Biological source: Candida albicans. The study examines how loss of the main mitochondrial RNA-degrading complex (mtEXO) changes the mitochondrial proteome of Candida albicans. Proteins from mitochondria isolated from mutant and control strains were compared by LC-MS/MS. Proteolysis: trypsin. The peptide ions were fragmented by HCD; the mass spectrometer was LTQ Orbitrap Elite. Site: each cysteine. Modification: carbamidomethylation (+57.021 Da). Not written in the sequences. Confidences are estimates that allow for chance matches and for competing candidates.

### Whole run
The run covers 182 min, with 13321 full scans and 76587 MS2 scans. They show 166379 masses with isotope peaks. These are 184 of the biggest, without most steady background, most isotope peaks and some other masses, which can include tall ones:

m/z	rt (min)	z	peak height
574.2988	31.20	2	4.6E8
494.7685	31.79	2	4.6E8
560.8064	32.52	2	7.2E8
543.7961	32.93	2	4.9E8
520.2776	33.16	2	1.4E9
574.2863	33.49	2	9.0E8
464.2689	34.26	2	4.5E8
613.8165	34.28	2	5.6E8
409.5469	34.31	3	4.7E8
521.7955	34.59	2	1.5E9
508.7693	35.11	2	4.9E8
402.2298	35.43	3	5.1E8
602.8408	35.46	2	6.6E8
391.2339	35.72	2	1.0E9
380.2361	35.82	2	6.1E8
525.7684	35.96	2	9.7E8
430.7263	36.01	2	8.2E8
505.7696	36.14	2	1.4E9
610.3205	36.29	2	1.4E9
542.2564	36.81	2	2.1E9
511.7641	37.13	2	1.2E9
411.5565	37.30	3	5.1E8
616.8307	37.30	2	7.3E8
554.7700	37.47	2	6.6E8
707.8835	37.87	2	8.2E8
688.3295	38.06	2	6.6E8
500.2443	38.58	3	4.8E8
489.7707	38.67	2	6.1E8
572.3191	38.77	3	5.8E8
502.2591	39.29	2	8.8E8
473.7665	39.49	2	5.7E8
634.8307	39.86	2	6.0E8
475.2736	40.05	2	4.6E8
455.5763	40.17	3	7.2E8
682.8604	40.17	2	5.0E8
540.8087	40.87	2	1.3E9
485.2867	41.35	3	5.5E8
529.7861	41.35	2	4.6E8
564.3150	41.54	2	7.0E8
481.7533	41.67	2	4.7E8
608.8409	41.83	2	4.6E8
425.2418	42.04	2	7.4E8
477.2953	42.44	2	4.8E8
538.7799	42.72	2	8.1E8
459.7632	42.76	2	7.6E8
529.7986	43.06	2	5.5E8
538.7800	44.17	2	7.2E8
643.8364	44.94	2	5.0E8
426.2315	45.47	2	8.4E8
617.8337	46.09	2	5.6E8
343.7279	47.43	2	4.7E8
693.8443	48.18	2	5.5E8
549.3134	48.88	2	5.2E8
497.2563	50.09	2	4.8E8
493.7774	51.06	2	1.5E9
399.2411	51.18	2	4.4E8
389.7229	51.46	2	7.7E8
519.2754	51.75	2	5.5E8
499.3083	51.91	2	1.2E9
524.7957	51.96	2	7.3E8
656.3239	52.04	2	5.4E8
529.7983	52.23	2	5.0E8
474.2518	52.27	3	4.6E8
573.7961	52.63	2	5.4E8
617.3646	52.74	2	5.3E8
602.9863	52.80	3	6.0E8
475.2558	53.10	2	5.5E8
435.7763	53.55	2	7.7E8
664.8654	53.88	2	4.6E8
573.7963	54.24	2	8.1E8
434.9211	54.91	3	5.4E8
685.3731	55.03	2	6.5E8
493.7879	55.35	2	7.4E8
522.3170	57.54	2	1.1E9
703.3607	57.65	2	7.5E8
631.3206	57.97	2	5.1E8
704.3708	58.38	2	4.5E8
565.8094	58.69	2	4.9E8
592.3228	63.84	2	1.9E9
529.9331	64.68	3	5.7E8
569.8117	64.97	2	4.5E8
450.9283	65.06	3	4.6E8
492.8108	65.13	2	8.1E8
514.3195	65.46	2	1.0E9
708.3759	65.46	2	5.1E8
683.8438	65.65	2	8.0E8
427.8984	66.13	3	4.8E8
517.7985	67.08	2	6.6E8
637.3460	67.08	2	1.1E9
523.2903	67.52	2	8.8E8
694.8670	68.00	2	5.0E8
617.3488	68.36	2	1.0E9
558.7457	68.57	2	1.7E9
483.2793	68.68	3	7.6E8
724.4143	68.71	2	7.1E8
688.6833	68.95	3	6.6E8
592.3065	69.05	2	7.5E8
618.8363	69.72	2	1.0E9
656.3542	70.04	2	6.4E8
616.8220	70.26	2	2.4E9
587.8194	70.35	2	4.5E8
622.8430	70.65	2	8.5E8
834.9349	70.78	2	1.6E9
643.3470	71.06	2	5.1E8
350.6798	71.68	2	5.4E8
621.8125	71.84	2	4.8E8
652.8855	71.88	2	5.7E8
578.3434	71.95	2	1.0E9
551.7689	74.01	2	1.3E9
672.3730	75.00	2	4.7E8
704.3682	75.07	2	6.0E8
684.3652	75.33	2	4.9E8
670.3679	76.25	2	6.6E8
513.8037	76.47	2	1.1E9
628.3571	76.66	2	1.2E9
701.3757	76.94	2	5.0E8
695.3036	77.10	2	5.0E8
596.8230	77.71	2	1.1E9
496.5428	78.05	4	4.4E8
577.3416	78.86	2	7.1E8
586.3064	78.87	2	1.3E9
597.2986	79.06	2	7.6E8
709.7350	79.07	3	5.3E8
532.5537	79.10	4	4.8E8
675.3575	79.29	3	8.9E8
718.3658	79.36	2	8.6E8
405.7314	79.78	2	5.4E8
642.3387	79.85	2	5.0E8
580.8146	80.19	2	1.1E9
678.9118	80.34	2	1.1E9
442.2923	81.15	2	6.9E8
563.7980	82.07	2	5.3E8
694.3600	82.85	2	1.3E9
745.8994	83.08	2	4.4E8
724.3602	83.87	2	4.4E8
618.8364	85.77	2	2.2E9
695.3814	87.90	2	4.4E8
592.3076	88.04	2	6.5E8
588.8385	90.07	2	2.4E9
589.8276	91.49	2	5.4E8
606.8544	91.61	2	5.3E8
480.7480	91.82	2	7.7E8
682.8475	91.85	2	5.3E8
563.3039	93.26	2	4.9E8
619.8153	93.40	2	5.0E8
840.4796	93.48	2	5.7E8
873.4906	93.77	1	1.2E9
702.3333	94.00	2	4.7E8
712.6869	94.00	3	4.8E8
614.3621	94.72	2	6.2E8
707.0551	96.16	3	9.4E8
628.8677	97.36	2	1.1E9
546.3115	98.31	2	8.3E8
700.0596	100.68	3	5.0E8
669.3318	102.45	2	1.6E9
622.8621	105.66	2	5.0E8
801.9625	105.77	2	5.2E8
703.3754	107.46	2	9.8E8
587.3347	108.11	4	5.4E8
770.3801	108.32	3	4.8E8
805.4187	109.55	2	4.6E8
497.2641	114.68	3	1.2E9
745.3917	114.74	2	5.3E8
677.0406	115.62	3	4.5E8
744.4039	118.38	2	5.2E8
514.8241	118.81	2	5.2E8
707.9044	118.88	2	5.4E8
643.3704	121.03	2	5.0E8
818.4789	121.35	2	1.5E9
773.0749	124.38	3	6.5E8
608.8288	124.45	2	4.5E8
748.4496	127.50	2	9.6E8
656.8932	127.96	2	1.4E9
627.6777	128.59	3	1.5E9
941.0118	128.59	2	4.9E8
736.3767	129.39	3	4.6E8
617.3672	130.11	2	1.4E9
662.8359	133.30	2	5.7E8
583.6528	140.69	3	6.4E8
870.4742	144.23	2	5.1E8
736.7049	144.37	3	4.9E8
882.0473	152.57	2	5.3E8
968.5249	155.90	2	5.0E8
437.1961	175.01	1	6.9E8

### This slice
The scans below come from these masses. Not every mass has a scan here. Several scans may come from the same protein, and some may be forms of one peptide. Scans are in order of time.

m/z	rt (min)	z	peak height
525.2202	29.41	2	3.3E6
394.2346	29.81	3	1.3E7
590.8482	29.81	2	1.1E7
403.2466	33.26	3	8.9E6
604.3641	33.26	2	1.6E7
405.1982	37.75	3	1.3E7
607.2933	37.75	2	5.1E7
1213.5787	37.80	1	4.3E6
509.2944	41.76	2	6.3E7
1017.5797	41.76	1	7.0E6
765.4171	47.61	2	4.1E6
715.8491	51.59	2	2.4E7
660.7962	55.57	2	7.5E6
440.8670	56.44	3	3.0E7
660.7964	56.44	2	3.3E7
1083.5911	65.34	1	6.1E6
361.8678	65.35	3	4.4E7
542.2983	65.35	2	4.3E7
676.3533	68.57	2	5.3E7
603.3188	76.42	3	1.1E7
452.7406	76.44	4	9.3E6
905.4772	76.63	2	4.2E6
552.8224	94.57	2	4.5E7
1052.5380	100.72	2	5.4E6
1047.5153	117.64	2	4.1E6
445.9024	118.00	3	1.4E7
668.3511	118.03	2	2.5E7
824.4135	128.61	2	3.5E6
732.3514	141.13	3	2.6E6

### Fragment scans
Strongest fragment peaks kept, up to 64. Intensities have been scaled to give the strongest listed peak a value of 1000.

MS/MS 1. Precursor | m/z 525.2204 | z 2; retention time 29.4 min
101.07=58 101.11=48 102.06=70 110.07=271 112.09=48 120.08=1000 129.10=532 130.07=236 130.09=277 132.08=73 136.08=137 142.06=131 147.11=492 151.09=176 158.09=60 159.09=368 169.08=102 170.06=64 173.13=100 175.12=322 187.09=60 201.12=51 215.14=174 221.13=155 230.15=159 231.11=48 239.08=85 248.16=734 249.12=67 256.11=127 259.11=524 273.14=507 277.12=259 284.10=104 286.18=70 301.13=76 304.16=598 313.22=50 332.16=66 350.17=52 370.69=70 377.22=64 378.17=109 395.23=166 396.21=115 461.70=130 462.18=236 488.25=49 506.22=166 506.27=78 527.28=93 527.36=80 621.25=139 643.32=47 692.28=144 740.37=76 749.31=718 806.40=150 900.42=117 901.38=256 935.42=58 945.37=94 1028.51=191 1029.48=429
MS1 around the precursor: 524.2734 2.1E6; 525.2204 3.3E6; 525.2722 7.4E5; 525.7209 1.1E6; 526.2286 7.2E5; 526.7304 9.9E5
Peptide candidates:
1. NWGADSDER | 99%
From: Small ribosomal subunit protein eS12 (RPS12, Q5ADQ6)
Labelled peaks:
  749.31 y7
  304.16 y2
  273.14 a2
  159.09 Imm-W
  175.12 y1
  506.22 y4
  692.28 y6
  621.25 y5
  284.10 b2-17
  301.13 b2
  102.06 Imm-E
  158.09 y1-17
  112.09 Imm-R-17

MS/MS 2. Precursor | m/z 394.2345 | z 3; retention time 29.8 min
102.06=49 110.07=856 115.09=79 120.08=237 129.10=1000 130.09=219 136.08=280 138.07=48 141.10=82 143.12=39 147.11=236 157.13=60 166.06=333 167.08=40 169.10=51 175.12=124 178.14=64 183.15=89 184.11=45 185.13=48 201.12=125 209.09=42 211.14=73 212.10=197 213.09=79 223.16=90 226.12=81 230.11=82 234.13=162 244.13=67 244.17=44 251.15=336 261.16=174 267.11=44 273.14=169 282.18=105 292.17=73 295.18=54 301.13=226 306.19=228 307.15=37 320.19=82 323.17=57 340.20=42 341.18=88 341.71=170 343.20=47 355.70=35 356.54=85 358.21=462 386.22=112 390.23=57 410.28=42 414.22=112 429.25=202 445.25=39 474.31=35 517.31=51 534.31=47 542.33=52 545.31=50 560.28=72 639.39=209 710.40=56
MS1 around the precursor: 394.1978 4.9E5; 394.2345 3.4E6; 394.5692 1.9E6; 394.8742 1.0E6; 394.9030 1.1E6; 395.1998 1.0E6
Peptide candidates:
1. IHYKPLAPNK | 99%
From: Large ribosomal subunit protein uL23m (MRP20, A0A1D8PCJ1)
Labelled peaks:
  129.10 y1-18
  110.07 Imm-H
  358.21 y3
  251.15 b2
  136.08 Imm-Y
  147.11 y1
  301.13 int HY
  130.09 y1-17
  639.39 y6
  429.25 y4
  212.10 int PN
  261.16 y2
  273.14 int HY-28
  386.22 a3
  414.22 b3
  282.18 int PLA
  223.16 a2
  183.15 int PL-28
  341.18 y3-17
  356.54 y9^3
  141.10 int AP-28
  320.19 y6^2
  211.14 int PL
  292.17 int YK
  244.13 y2-17
  157.13 int LA-28
  542.33 y5
  169.10 int AP
  185.13 int LA
  534.31 y9^2
  184.11 int PN-28
  340.20 y3-18
  410.28 int KPLA

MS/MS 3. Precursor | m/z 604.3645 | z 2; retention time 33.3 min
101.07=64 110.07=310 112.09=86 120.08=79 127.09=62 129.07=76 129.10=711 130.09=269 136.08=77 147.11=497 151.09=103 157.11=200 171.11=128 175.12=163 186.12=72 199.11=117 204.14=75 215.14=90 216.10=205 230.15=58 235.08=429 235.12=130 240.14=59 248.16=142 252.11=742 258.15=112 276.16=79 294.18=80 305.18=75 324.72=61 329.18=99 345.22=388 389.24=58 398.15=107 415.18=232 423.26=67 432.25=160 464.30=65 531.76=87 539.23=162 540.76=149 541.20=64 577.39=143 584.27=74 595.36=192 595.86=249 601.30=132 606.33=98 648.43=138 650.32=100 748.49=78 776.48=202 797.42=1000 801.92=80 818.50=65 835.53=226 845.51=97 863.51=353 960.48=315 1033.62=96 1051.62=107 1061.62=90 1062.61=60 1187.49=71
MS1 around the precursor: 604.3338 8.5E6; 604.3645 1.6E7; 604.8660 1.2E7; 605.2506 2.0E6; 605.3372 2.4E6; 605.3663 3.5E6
Peptide candidates:
1. RPPIIAQSPTK | 99%
From: Large ribosomal subunit protein uL23m (MRP20, A0A1D8PCJ1)
Labelled peaks:
  129.10 y1-18
  147.11 y1
  345.22 y3
  863.51 b8
  130.09 y1-17
  595.86 prec-18^2 M+1
  776.48 b7
  595.36 prec-18^2
  432.25 y4
  577.39 b5
  248.16 y2
  648.43 b6
  1051.62 y10
  845.51 b8-18
  1033.62 y10-18
  1061.62 b10
  112.09 Imm-R-17
  748.49 a7
  423.26 b8-18^2
  464.30 b4
  101.07 Imm-Q
  324.72 b6^2
  230.15 y2-18

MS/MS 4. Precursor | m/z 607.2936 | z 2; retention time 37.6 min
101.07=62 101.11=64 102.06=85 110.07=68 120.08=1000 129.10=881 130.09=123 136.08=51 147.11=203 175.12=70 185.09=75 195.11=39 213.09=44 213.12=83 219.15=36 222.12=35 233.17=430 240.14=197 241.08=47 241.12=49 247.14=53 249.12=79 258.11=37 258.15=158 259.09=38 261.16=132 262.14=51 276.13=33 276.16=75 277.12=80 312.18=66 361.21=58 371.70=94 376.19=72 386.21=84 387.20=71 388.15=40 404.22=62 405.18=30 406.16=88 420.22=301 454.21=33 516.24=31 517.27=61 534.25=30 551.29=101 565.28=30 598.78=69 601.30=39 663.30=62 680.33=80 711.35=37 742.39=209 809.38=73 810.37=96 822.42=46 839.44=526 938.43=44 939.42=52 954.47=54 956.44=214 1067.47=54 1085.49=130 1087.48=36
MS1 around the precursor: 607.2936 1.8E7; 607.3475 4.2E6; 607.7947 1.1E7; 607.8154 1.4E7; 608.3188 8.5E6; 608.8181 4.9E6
Peptide candidates:
1. KEFEEFQEK | 99%
From: Large ribosomal subunit protein uL23m (MRP20, A0A1D8PCJ1)
Labelled peaks:
  120.08 Imm-F
  129.10 y1-18
  956.44 y7
  147.11 y1
  240.14 b2-18
  258.15 b2
  1085.49 y8
  130.09 y1-17
  551.29 y4
  810.37 b6
  406.16 int EFE
  102.06 Imm-E
  386.21 y3-18
  680.33 y5
  277.12 int EF
  249.12 int EF-28
  276.16 y2
  809.38 y6
  598.78 prec-17^2
  101.11 a1
  101.07 Imm-Q
  663.30 b5
  404.22 y3
  1067.47 b8
  939.42 y7-17
  241.12 b2-17
  241.08 int EE-18
  938.43 b7
  388.15 int EFE-18
  259.09 int EE
  258.11 int QE
  276.13 int FQ
  516.24 b4-18
  405.18 int EFQ
  534.25 b4
Probable second peptide in the scan: FLDPPQNQQK (2+), giving b2 261.16, b3 376.19, y4 517.27, y6 742.39, y7 839.44, y8 954.47

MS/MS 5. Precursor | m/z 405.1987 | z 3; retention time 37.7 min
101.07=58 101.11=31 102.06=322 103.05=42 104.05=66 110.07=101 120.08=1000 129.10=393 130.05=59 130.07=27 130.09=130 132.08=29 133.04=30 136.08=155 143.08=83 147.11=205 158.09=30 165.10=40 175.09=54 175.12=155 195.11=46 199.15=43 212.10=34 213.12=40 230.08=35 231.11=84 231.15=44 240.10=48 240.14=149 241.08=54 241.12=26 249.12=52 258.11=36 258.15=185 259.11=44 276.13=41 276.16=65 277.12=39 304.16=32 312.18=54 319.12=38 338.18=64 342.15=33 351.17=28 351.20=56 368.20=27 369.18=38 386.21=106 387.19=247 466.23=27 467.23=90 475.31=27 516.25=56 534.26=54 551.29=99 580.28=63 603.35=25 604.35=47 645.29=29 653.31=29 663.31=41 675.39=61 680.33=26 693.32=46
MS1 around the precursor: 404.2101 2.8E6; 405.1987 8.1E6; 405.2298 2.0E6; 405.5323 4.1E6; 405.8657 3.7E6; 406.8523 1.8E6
Same neutral mass as scan 4, in a different charge state and at about the same time. Shared peaks include that scan's b2, b4, b5, y1, y4 and y5.
Peptide candidates:
1. KEFEEFQEK | 98%
From: Large ribosomal subunit protein uL23m (MRP20, A0A1D8PCJ1)
Labelled peaks:
  120.08 Imm-F
  129.10 y1-18
  102.06 Imm-E
  387.19 y3-17
  147.11 y1
  258.15 b2
  240.14 b2-18
  130.09 y1-17
  386.21 y3-18
  551.29 y4
  101.07 Imm-Q
  516.25 b4-18
  534.26 b4
  249.12 int EF-28
  240.10 int QE-18
  259.11 int EF-18
  663.31 b5
  276.13 int FQ
  277.12 int EF
  258.11 int QE
  101.11 a1
  645.29 b5-18
  130.07 y2-17^2
  241.12 b2-17
  680.33 y5

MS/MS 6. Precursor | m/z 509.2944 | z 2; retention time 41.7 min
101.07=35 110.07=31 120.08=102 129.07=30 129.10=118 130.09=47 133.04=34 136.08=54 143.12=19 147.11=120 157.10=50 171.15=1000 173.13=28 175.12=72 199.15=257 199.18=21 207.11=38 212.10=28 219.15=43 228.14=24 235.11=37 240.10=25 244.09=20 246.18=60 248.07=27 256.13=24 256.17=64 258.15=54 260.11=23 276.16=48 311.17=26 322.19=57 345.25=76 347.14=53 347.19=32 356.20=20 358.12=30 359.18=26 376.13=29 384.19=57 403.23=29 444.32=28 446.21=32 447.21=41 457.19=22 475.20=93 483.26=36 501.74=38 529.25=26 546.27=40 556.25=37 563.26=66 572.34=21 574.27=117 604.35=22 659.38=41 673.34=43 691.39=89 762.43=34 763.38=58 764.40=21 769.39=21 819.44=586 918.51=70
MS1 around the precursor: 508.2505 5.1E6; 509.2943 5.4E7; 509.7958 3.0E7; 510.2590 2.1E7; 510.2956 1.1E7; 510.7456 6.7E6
Peptide candidates:
1. VVGASCVVVK | 99%
From: Small ribosomal subunit protein eS12 (RPS12, Q5ADQ6)
Labelled peaks:
  171.15 a2
  819.44 y8
  199.15 b2
  147.11 y1
  129.10 y1-18
  574.27 b6
  691.39 y6
  345.25 y3
  918.51 y9
  256.17 b3
  246.18 y2
  347.14 int SCV
  157.10 int VG
  130.09 y1-17
  673.34 b7
  546.27 a6
  556.25 b6-18
  101.07 int GA-28
  133.04 Imm-C(cam)
  762.43 y7
  446.21 int SCVV
  129.07 int GA
  376.13 int GASC
  444.32 y4
  248.07 int SC
  359.18 int CVV
  228.14 int VGA
  260.11 int CV
  604.35 y5

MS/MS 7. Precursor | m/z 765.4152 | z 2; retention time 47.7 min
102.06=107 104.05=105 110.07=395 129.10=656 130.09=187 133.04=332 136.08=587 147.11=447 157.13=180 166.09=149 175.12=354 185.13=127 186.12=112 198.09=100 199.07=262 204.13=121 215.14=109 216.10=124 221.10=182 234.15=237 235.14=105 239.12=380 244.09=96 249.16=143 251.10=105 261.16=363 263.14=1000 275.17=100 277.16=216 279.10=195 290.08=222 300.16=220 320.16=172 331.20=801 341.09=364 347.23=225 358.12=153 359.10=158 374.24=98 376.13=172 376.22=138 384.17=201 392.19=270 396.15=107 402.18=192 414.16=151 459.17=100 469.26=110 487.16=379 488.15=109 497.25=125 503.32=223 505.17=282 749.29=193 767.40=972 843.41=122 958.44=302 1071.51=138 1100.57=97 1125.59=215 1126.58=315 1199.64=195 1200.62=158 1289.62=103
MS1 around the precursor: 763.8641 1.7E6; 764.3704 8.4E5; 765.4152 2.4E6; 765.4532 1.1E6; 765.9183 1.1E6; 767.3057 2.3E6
Peptide candidates:
1. KGDTINGEITAVPSK | 90%
From: Protein-arginine omega-N methyltransferase (HMT1, Q5A943)
Labelled peaks:
  331.20 y3
  129.10 y1-18
  147.11 y1
  234.15 y2
  1199.64 b12
  130.09 y1-17
  186.12 b2
  102.06 Imm-E
  1100.57 b11

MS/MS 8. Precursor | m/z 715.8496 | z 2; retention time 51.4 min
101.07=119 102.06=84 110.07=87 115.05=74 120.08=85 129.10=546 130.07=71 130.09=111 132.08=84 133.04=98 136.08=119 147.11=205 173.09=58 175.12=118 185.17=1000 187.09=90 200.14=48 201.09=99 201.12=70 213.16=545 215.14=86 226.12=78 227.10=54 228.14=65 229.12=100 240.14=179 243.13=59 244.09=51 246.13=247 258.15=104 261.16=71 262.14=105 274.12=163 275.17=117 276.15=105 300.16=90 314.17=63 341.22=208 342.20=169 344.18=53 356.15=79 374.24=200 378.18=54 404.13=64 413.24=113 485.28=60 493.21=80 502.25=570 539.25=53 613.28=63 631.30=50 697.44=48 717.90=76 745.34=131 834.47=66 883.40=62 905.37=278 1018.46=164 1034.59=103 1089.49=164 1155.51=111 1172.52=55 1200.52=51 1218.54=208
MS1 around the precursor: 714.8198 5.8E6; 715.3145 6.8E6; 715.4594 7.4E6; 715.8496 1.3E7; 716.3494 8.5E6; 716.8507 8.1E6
Peptide candidates:
1. LVEALCNEPEEK | 99%
From: Small ribosomal subunit protein eS12 (RPS12, Q5ADQ6)
Labelled peaks:
  185.17 a2
  502.25 y4
  129.10 y1-18
  213.16 b2
  905.37 y7
  1218.54 y10
  147.11 y1
  342.20 b3
  1018.46 y8
  1089.49 y9
  274.12 int LC
  745.34 y6
  413.24 b4
  130.09 y1-17
  276.15 y2
  258.15 y2-18
  229.12 int VE
  201.09 int EA
  133.04 Imm-C(cam)
  300.16 int VEA
  102.06 Imm-E
  356.15 int EPE
  201.12 int VE-28
  404.13 int CNE
  314.17 int EAL
  613.28 y5-18
  173.09 int EA-28
  227.10 int EP
  1200.52 y10-18
  244.09 int NE
  631.30 y5

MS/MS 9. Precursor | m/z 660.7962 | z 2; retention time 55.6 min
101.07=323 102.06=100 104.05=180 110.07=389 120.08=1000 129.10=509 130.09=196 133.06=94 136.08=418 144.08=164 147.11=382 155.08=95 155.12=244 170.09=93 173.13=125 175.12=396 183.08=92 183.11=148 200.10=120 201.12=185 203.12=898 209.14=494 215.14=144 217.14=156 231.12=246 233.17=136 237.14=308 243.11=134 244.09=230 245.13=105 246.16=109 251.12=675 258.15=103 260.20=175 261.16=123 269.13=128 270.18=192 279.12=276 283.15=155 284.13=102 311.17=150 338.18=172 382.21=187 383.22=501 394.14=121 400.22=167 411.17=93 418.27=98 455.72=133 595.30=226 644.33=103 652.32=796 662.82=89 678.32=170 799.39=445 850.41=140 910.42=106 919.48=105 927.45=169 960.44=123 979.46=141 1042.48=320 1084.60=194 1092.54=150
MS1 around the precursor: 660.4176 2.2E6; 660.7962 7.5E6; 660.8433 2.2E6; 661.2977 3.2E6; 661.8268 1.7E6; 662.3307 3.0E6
Peptide candidates:
1. FMDQFGPDHAR | 99%
From: Large ribosomal subunit protein uL23m (MRP20, A0A1D8PCJ1)
Labelled peaks:
  120.08 Imm-F
  652.32 y6
  251.12 a2
  383.22 y3
  799.39 y7
  175.12 y1
  110.07 Imm-H
  101.07 Imm-Q
  1042.48 y9
  279.12 b2
  595.30 y5
  104.05 Imm-M
  927.45 y8
  455.72 y8-17^2
  394.14 b3
  246.16 y2
  910.42 y8-17

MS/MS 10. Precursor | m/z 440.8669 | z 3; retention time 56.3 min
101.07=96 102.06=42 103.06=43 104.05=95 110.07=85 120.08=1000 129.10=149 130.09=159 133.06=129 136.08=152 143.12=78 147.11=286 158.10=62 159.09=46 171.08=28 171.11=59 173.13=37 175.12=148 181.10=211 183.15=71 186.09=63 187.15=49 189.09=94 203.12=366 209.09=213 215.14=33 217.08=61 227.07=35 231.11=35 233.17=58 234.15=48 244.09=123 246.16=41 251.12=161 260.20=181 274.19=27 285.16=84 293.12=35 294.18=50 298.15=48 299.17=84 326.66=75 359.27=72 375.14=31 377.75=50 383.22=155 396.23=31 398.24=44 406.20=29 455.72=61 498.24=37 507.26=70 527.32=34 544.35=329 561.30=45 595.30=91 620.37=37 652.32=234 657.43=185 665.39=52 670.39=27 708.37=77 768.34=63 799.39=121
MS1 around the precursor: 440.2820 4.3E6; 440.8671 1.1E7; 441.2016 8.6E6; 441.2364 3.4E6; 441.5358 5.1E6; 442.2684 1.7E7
The same neutral mass as scan 9, at another charge. The peaks in common include that scan's y1, y2, y3, y5, y6 and y7.
Peptide candidates:
1. FMDQFGPDHAR | 99%
From: Large ribosomal subunit protein uL23m (MRP20, A0A1D8PCJ1)
Labelled peaks:
  120.08 Imm-F
  652.32 y6
  251.12 a2
  383.22 y3
  175.12 y1
  799.39 y7
  101.07 Imm-Q
  104.05 Imm-M
  595.30 y5
  110.07 Imm-H
  326.66 y6^2
  455.72 y8-17^2
  298.15 y5^2
  246.16 y2
  498.24 y4
  375.14 int MDQ

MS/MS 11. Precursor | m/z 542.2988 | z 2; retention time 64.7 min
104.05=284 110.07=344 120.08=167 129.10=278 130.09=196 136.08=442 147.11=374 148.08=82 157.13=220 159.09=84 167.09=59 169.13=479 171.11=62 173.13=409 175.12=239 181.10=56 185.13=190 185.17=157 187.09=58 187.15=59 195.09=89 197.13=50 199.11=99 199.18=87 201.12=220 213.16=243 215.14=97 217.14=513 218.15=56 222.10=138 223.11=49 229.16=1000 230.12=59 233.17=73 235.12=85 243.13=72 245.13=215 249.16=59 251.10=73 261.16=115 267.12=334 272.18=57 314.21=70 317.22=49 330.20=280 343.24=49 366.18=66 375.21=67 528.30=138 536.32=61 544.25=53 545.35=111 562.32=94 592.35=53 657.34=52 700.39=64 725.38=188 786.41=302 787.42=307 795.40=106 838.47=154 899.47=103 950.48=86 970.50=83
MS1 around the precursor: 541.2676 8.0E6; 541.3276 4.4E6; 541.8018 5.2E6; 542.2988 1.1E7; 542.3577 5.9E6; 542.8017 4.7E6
Peptide candidates:
1. LALEEPHFK | 99%
From: Large ribosomal subunit protein uL23m (MRP20, A0A1D8PCJ1)
Labelled peaks:
  147.11 y1
  110.07 Imm-H
  129.10 y1-18
  157.13 a2
  130.09 y1-17
  185.13 b2
  120.08 Imm-F
  528.30 y4
  899.47 y7
  970.50 y8
  657.34 y5

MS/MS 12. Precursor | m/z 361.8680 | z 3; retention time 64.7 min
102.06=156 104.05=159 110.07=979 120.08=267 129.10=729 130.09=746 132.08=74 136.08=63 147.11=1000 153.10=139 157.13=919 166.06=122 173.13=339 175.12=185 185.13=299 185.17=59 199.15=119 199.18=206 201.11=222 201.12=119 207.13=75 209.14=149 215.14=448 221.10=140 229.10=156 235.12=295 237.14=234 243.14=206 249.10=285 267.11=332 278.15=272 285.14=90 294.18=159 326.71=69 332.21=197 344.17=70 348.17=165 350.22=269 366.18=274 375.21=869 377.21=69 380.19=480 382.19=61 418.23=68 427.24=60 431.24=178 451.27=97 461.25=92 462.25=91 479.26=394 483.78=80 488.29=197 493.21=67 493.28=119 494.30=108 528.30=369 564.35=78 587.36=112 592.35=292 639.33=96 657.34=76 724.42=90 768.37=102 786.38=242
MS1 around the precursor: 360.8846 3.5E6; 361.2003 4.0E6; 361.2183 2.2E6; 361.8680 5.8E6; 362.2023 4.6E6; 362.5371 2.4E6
Same neutral mass as scan 11, at another charge and at about the same time. The peaks in common include scan 11's b2, y1, y4 and y5.
Peptide candidates:
1. LALEEPHFK | 99%
From: Large ribosomal subunit protein uL23m (MRP20, A0A1D8PCJ1)
Labelled peaks:
  147.11 y1
  110.07 Imm-H
  157.13 a2
  130.09 y1-17
  129.10 y1-18
  528.30 y4
  185.13 b2
  120.08 Imm-F
  786.38 y6
  431.24 y3
  294.18 y2
  102.06 Imm-E
  768.37 y6-18
  639.33 y5-18
  657.34 y5
  493.21 int EEPH
  382.19 int PHF
Probable second peptide in the scan: ILEHVIPMK (3+), giving y2 278.15, y3 375.21, y4 488.29, b4 493.28, y5 587.36, b5 592.35, y6 724.42

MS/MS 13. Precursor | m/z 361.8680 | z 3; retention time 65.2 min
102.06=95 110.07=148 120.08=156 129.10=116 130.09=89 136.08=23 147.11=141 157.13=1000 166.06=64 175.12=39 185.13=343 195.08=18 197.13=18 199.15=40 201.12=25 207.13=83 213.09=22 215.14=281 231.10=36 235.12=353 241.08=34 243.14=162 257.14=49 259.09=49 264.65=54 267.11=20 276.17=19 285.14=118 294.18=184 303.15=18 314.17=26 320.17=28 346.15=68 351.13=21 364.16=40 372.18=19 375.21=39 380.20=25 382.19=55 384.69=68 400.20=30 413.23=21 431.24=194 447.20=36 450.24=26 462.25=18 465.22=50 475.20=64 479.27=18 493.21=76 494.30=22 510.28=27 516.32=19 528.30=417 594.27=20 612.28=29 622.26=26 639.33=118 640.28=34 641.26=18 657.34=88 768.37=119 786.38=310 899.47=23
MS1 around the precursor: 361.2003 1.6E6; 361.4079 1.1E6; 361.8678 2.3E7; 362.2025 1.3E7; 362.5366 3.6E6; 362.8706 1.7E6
The same precursor as scan 12. The peaks in common include that scan's b2, y1, y2, y3, y4, y5 and y6.
Peptide candidates:
1. LALEEPHFK | 99%
From: Large ribosomal subunit protein uL23m (MRP20, A0A1D8PCJ1)
Labelled peaks:
  157.13 a2
  528.30 y4
  235.12 int PH
  185.13 b2
  786.38 y6
  215.14 int LE-28
  431.24 y3
  294.18 y2
  243.14 int LE
  120.08 Imm-F
  110.07 Imm-H
  147.11 y1
  768.37 y6-18
  285.14 int HF
  639.33 y5-18
  129.10 y1-18
  102.06 Imm-E
  130.09 y1-17
  657.34 y5
  207.13 int PH-28
  493.21 int EEPH
  384.69 y6-18^2
  346.15 int EPH-18
  382.19 int PHF
  264.65 y4^2
  257.14 int HF-28
  259.09 int EE
  364.16 int EPH
  231.10 int EE-28
  241.08 int EE-18
  320.17 y5-18^2
  510.28 y4-18
  314.17 int ALE
  450.24 y7^2
  899.47 y7
  413.23 y3-18
  276.17 y2-18
  372.18 int LEE

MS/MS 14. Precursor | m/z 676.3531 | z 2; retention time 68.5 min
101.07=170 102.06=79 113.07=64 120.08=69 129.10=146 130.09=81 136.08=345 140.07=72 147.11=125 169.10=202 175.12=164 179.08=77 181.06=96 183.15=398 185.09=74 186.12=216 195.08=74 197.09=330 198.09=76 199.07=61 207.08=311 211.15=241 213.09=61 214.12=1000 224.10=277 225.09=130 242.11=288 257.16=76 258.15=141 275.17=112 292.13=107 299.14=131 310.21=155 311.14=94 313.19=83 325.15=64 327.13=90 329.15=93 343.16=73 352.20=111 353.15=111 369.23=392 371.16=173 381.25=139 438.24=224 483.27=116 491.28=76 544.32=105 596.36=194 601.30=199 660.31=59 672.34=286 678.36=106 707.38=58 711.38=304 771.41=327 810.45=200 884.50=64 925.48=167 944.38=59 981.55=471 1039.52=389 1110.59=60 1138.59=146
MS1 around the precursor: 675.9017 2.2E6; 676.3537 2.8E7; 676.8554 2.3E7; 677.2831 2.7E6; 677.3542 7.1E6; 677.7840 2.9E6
Peptide candidates:
1. VNVNDVDLNPPR | 99%
From: Large ribosomal subunit protein uL23m (MRP20, A0A1D8PCJ1)
Labelled peaks:
  214.12 b2
  369.23 y3
  1039.52 y9
  197.09 b2-17
  711.38 y6
  186.12 a2
  810.45 y7
  596.36 y5
  925.48 y8
  175.12 y1
  1138.59 y10
  483.27 y4
  352.20 y3-17
  329.15 int VND
  313.19 b3
  343.16 int DLN

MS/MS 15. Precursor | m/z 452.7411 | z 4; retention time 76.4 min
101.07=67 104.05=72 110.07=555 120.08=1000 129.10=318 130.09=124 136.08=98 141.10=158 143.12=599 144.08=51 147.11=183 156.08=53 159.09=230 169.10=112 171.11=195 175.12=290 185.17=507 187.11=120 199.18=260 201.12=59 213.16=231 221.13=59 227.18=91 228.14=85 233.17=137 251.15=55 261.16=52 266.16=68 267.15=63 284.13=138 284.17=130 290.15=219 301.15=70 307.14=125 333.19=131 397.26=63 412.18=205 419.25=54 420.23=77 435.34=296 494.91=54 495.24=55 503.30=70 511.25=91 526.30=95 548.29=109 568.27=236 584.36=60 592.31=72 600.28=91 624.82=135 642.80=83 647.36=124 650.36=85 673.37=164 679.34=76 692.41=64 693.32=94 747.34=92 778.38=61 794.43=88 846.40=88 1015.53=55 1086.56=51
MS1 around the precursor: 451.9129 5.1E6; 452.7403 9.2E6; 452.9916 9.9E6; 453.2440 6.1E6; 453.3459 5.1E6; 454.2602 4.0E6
Peptide candidates:
1. VILPTGPMHQYTHWK | 90%
From: Protein-arginine omega-N methyltransferase (HMT1, Q5A943)
Labelled peaks:
  110.07 Imm-H
  185.17 a2
  129.10 y1-18
  213.16 b2
  159.09 Imm-W
  147.11 y1
  333.19 y2
  130.09 y1-17
  136.08 Imm-Y
  693.32 y11^2
  642.80 y10^2
  104.05 Imm-M
  101.07 Imm-Q
  495.24 y12^3 M+1
  494.91 y12^3
Probable second peptide in the scan: GLPADQVFELHK (3+), giving b2 171.11, y2 284.17, y3 397.26, y4 526.30, y5 673.37, y8 1015.53, y9 1086.56

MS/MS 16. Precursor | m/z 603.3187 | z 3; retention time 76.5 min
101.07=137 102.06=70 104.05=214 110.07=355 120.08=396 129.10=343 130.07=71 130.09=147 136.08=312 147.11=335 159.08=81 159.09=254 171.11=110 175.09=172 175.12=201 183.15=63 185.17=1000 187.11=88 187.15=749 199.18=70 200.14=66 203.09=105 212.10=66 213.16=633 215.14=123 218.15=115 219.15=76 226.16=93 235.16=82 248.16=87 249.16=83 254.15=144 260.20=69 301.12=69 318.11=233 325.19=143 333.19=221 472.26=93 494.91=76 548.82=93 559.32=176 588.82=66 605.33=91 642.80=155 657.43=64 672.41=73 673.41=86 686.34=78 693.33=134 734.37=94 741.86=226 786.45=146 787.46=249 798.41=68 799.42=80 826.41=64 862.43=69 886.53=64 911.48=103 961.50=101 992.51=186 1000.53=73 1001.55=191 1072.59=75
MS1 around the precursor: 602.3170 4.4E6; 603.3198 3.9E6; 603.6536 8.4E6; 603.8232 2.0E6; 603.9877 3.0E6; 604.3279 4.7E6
Same neutral mass as scan 15, in a different charge state and at about the same time. Shared peaks include that scan's b2, y1, y2, y10^2, y11^2 and y12^3.
Peptide candidates:
1. VILPTGPMHQYTHWK | 99%
From: Protein-arginine omega-N methyltransferase (HMT1, Q5A943)
Labelled peaks:
  185.17 a2
  213.16 b2
  110.07 Imm-H
  129.10 y1-18
  147.11 y1
  136.08 Imm-Y
  159.09 Imm-W
  741.86 y12^2
  333.19 y2
  104.05 Imm-M
  642.80 y10^2
  130.09 y1-17
  101.07 Imm-Q
  693.33 y11^2
  734.37 y5
  494.91 y12^3
  862.43 y6
Probable second peptide in the scan: MADVNIALAER (2+), giving y1 175.12, b2 203.09, b3 318.11, y5 559.32, y6 672.41, y7 786.45

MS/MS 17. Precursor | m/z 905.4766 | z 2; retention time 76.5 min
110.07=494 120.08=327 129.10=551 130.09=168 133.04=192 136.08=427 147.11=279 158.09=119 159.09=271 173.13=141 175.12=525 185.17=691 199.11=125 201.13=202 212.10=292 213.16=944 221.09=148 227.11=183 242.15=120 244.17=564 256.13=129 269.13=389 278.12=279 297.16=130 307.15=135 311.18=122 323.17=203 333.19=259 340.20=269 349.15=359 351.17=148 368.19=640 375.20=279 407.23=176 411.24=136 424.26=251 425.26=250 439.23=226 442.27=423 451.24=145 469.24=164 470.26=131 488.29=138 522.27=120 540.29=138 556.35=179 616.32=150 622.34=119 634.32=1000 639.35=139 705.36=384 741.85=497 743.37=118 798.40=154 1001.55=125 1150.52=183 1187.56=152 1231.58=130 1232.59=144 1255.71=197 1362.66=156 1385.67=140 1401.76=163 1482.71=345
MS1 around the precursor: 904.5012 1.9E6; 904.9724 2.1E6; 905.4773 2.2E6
Peptide candidates:
1. VILPTGPMHQYTHWK with an M+2 precursor | 85%
From: Protein-arginine omega-N methyltransferase (HMT1, Q5A943)
Labelled peaks:
  213.16 b2
  185.17 a2
  129.10 y1-18
  741.85 y12^2
  110.07 Imm-H
  136.08 Imm-Y
  1482.71 y12
  147.11 y1
  159.09 Imm-W
  333.19 y2
  130.09 y1-17
  798.40 y13^2
  470.26 y3
  256.13 int PTG

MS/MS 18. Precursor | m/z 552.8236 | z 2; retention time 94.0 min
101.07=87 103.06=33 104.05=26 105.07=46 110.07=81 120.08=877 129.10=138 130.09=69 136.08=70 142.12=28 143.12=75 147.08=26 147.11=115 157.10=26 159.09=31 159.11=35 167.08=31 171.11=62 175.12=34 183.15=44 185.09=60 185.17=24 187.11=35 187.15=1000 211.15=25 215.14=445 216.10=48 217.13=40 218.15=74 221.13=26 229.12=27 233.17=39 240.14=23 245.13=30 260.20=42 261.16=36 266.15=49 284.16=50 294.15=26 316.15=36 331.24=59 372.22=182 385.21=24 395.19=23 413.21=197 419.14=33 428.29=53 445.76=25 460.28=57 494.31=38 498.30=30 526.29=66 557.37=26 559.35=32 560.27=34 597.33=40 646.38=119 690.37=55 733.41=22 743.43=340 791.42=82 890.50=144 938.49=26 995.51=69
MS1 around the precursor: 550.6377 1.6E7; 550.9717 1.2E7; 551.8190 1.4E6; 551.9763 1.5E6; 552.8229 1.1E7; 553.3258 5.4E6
Peptide candidates:
1. TLFPSVEIAK | 99%
From: Large ribosomal subunit protein uL23m (MRP20, A0A1D8PCJ1)
Labelled peaks:
  187.15 a2
  120.08 Imm-F
  215.14 b2
  743.43 y7
  413.21 int PSVE
  372.22 y7^2
  890.50 y8
  129.10 y1-18
  646.38 y6
  147.11 y1
  218.15 y2
  130.09 y1-17
  526.29 int PSVEI
  185.09 int PS
  331.24 y3
  460.28 y4
  284.16 int PSV
  266.15 int PSV-18
  597.33 int PSVEIA
  217.13 int FP-28
  233.17 int LF-28
  316.15 int SVE
  261.16 int LF
  159.11 int SV-28
  187.11 int SV
  559.35 y5
  167.08 int PS-18
  245.13 int FP
  229.12 int VE
  157.10 int PS-28
  445.76 y8^2

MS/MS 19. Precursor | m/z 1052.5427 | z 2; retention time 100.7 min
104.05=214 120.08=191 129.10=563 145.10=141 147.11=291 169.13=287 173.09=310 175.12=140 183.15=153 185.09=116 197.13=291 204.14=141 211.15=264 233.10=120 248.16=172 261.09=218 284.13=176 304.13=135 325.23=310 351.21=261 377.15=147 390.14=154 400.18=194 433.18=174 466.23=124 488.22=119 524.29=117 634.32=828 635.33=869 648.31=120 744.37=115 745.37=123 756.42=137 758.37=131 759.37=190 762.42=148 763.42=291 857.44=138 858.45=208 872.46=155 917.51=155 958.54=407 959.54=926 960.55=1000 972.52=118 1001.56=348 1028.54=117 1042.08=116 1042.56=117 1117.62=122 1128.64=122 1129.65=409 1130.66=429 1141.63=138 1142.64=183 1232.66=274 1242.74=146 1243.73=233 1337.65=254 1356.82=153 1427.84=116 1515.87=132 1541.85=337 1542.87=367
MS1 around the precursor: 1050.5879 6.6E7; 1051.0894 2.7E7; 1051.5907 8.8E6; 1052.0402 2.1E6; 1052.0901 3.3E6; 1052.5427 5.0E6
Peptide candidates:
1. TAMEEPLVDTVNNQSLITK with an M+1 precursor | 99%
From: Protein-arginine omega-N methyltransferase (HMT1, Q5A943)
Labelled peaks:
  129.10 y1-18
  1541.85 y14
  173.09 b2
  147.11 y1
  1232.66 y11
  104.05 Imm-M
  433.18 b4
  248.16 y2
  917.51 y8
  762.42 y14-18^2
  145.10 a2
  304.13 b3
  1117.62 y10

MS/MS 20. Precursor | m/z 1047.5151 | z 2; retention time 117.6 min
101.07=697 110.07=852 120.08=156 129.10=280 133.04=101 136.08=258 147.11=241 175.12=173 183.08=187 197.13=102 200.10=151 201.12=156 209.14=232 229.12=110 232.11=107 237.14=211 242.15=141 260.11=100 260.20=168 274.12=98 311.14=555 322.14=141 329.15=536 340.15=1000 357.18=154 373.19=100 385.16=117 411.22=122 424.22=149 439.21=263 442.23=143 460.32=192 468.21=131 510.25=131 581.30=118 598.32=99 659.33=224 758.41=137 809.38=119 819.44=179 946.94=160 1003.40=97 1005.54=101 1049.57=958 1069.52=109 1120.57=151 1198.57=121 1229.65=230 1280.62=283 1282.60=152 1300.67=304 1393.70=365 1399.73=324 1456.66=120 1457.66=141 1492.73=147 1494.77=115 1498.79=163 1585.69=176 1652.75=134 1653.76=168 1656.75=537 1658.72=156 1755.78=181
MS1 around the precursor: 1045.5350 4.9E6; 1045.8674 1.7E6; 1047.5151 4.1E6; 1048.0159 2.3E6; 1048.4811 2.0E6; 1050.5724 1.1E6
Peptide candidates:
1. EAQLCVLCDSVTEESIIK | 99%
From: Small ribosomal subunit protein eS12 (RPS12, Q5ADQ6)
Labelled peaks:
  101.07 Imm-Q
  311.14 b3-18
  329.15 b3
  1393.70 y12
  1280.62 y11
  129.10 y1-18
  147.11 y1
  460.32 y4
  183.08 b2-18
  819.44 y7
  260.20 y2
  1120.57 y10
  424.22 b4-18
  1492.73 y13
  442.23 b4
  1005.54 y9
  133.04 Imm-C(cam)
  373.19 int LCV
Probable second peptide in the scan: AMHVAEEEEFLEETFRQ (2+), giving b3 340.15, b4 439.21, b5 510.25, y6 809.38, y9 1198.57, y11 1456.66, y13 1656.75

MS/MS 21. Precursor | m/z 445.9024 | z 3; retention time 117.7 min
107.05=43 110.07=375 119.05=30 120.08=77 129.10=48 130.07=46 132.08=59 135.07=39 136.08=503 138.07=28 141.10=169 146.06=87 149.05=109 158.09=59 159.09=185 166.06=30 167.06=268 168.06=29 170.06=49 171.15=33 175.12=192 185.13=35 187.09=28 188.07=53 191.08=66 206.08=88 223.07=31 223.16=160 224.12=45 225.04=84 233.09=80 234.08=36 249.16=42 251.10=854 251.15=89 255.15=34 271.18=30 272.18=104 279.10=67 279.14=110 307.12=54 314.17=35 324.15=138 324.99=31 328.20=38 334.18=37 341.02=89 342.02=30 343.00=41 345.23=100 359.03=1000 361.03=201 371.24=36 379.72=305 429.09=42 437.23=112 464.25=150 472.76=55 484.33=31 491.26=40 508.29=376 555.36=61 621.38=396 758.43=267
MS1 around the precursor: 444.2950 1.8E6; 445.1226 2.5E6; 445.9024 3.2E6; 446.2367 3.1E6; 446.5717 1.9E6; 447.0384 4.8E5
Peptide candidates:
1. DYLWHIYGLR | 99%
From: Large ribosomal subunit protein uL23m (MRP20, A0A1D8PCJ1)
Labelled peaks:
  251.10 a2
  136.08 Imm-Y
  621.38 y5
  508.29 y4
  110.07 Imm-H
  379.72 y6^2
  758.43 y6
  175.12 y1
  159.09 Imm-W
  223.16 int HI-28
  464.25 y7-17^2
  324.15 int WH
  437.23 int LWH
  345.23 y3
  251.15 int HI
  279.10 b2
  158.09 y1-17
  472.76 y7^2
  491.26 y4-17
  328.20 y3-17
  334.18 int IYG
  271.18 y2-17

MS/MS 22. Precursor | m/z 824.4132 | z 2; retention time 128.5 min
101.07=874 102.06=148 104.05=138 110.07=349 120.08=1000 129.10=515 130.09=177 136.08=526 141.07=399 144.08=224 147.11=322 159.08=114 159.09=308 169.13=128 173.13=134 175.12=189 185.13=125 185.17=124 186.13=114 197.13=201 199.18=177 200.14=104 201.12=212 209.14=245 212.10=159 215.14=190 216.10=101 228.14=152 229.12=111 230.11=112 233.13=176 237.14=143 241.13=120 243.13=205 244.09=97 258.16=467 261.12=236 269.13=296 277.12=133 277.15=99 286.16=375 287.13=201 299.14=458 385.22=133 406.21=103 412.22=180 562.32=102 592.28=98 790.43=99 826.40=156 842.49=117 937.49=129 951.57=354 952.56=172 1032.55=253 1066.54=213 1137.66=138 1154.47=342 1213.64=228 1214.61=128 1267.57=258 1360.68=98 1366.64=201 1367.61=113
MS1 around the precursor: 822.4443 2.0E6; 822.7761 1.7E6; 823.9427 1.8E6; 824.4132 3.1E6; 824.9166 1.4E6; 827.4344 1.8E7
Peptide candidates:
1. GTQFFEFDINTVTK with an M+1 precursor | 99%
From: Protein-arginine omega-N methyltransferase (HMT1, Q5A943)
Labelled peaks:
  120.08 Imm-F
  101.07 Imm-Q
  129.10 y1-18
  141.07 b2-18
  147.11 y1
  269.13 b3-18
  1066.54 y9
  287.13 b3
  130.09 y1-17
  102.06 Imm-E
  937.49 y8
  159.08 b2
  562.32 y5
  790.43 y7
  1360.68 y11

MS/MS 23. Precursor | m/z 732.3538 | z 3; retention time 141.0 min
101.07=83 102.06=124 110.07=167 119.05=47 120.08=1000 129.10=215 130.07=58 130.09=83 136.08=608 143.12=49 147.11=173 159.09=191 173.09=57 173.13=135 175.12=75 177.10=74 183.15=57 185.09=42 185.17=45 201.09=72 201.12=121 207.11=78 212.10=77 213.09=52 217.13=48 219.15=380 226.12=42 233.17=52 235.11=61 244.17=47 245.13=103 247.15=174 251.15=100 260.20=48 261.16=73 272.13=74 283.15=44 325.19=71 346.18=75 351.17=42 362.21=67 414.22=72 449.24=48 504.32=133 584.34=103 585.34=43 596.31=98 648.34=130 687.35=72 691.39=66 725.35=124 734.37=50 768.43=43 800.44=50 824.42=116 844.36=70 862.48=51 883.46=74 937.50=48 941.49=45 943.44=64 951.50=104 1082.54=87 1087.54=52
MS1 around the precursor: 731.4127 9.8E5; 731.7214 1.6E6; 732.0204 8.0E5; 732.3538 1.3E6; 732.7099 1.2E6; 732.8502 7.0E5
Peptide candidates:
1. IHYWEDVYGFDYTPFIK with an M+2 precursor | 99%
From: Protein-arginine omega-N methyltransferase (HMT1, Q5A943)
Labelled peaks:
  120.08 Imm-F
  136.08 Imm-Y
  129.10 y1-18
  159.09 Imm-W
  147.11 y1
  110.07 Imm-H
  504.32 y4
  102.06 Imm-E
  245.13 int PF
  251.15 b2
  130.09 y1-17
  346.18 int TPF
  883.46 y7
  261.16 int FI
  414.22 b3
  844.36 b6
  943.44 b7
  233.17 int FI-28
  1087.54 y9
  217.13 int PF-28
  260.20 y2
  768.43 y6

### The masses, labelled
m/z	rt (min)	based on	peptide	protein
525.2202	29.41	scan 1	NWGADSDER	RPS12
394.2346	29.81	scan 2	IHYKPLAPNK	MRP20
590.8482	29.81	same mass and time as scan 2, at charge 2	IHYKPLAPNK	MRP20
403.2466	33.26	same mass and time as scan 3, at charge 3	RPPIIAQSPTK	MRP20
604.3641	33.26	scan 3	RPPIIAQSPTK	MRP20
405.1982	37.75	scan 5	KEFEEFQEK	MRP20
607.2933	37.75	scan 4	KEFEEFQEK	MRP20
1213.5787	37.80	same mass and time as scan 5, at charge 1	KEFEEFQEK	MRP20
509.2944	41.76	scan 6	VVGASCVVVK	RPS12
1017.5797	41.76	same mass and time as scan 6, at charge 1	VVGASCVVVK	RPS12
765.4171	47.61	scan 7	KGDTINGEITAVPSK	HMT1
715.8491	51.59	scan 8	LVEALCNEPEEK	RPS12
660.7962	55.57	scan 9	FMDQFGPDHAR	MRP20
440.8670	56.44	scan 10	FMDQFGPDHAR	MRP20
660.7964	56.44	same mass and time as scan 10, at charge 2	FMDQFGPDHAR	MRP20
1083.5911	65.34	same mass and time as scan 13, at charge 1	LALEEPHFK	MRP20
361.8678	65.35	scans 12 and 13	LALEEPHFK	MRP20
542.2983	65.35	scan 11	LALEEPHFK	MRP20
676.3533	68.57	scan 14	VNVNDVDLNPPR	MRP20
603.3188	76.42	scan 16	VILPTGPMHQYTHWK	HMT1
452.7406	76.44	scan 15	VILPTGPMHQYTHWK	HMT1
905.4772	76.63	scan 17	VILPTGPMHQYTHWK with an M+2 precursor	HMT1
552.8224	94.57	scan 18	TLFPSVEIAK	MRP20
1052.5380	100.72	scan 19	TAMEEPLVDTVNNQSLITK with an M+1 precursor	HMT1
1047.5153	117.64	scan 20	EAQLCVLCDSVTEESIIK	RPS12
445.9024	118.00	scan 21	DYLWHIYGLR	MRP20
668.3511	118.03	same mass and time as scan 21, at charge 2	DYLWHIYGLR	MRP20
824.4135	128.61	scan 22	GTQFFEFDINTVTK with an M+1 precursor	HMT1
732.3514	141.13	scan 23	IHYWEDVYGFDYTPFIK with an M+2 precursor	HMT1

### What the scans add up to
- Scans 1, 6, 8 and 20: 4 peptides of Small ribosomal subunit protein eS12 (RPS12, Q5ADQ6). These scans cover residues 56-85 and 115-133 of its 143 residues.
- Scans 2, 3, 4, 5, 9, 10, 11, 12, 13, 14, 18 and 21: 8 peptides of Large ribosomal subunit protein uL23m (MRP20, A0A1D8PCJ1). These scans cover residues 22-31, 35-46, 53-73, 86-114 and 156-165 of its 293 residues.
- Scans 7, 15, 16, 17, 19, 22 and 23: 5 peptides of Protein-arginine omega-N methyltransferase (HMT1, Q5A943). These scans cover residues 178-227, 263-277 and 291-305 of its 339 residues.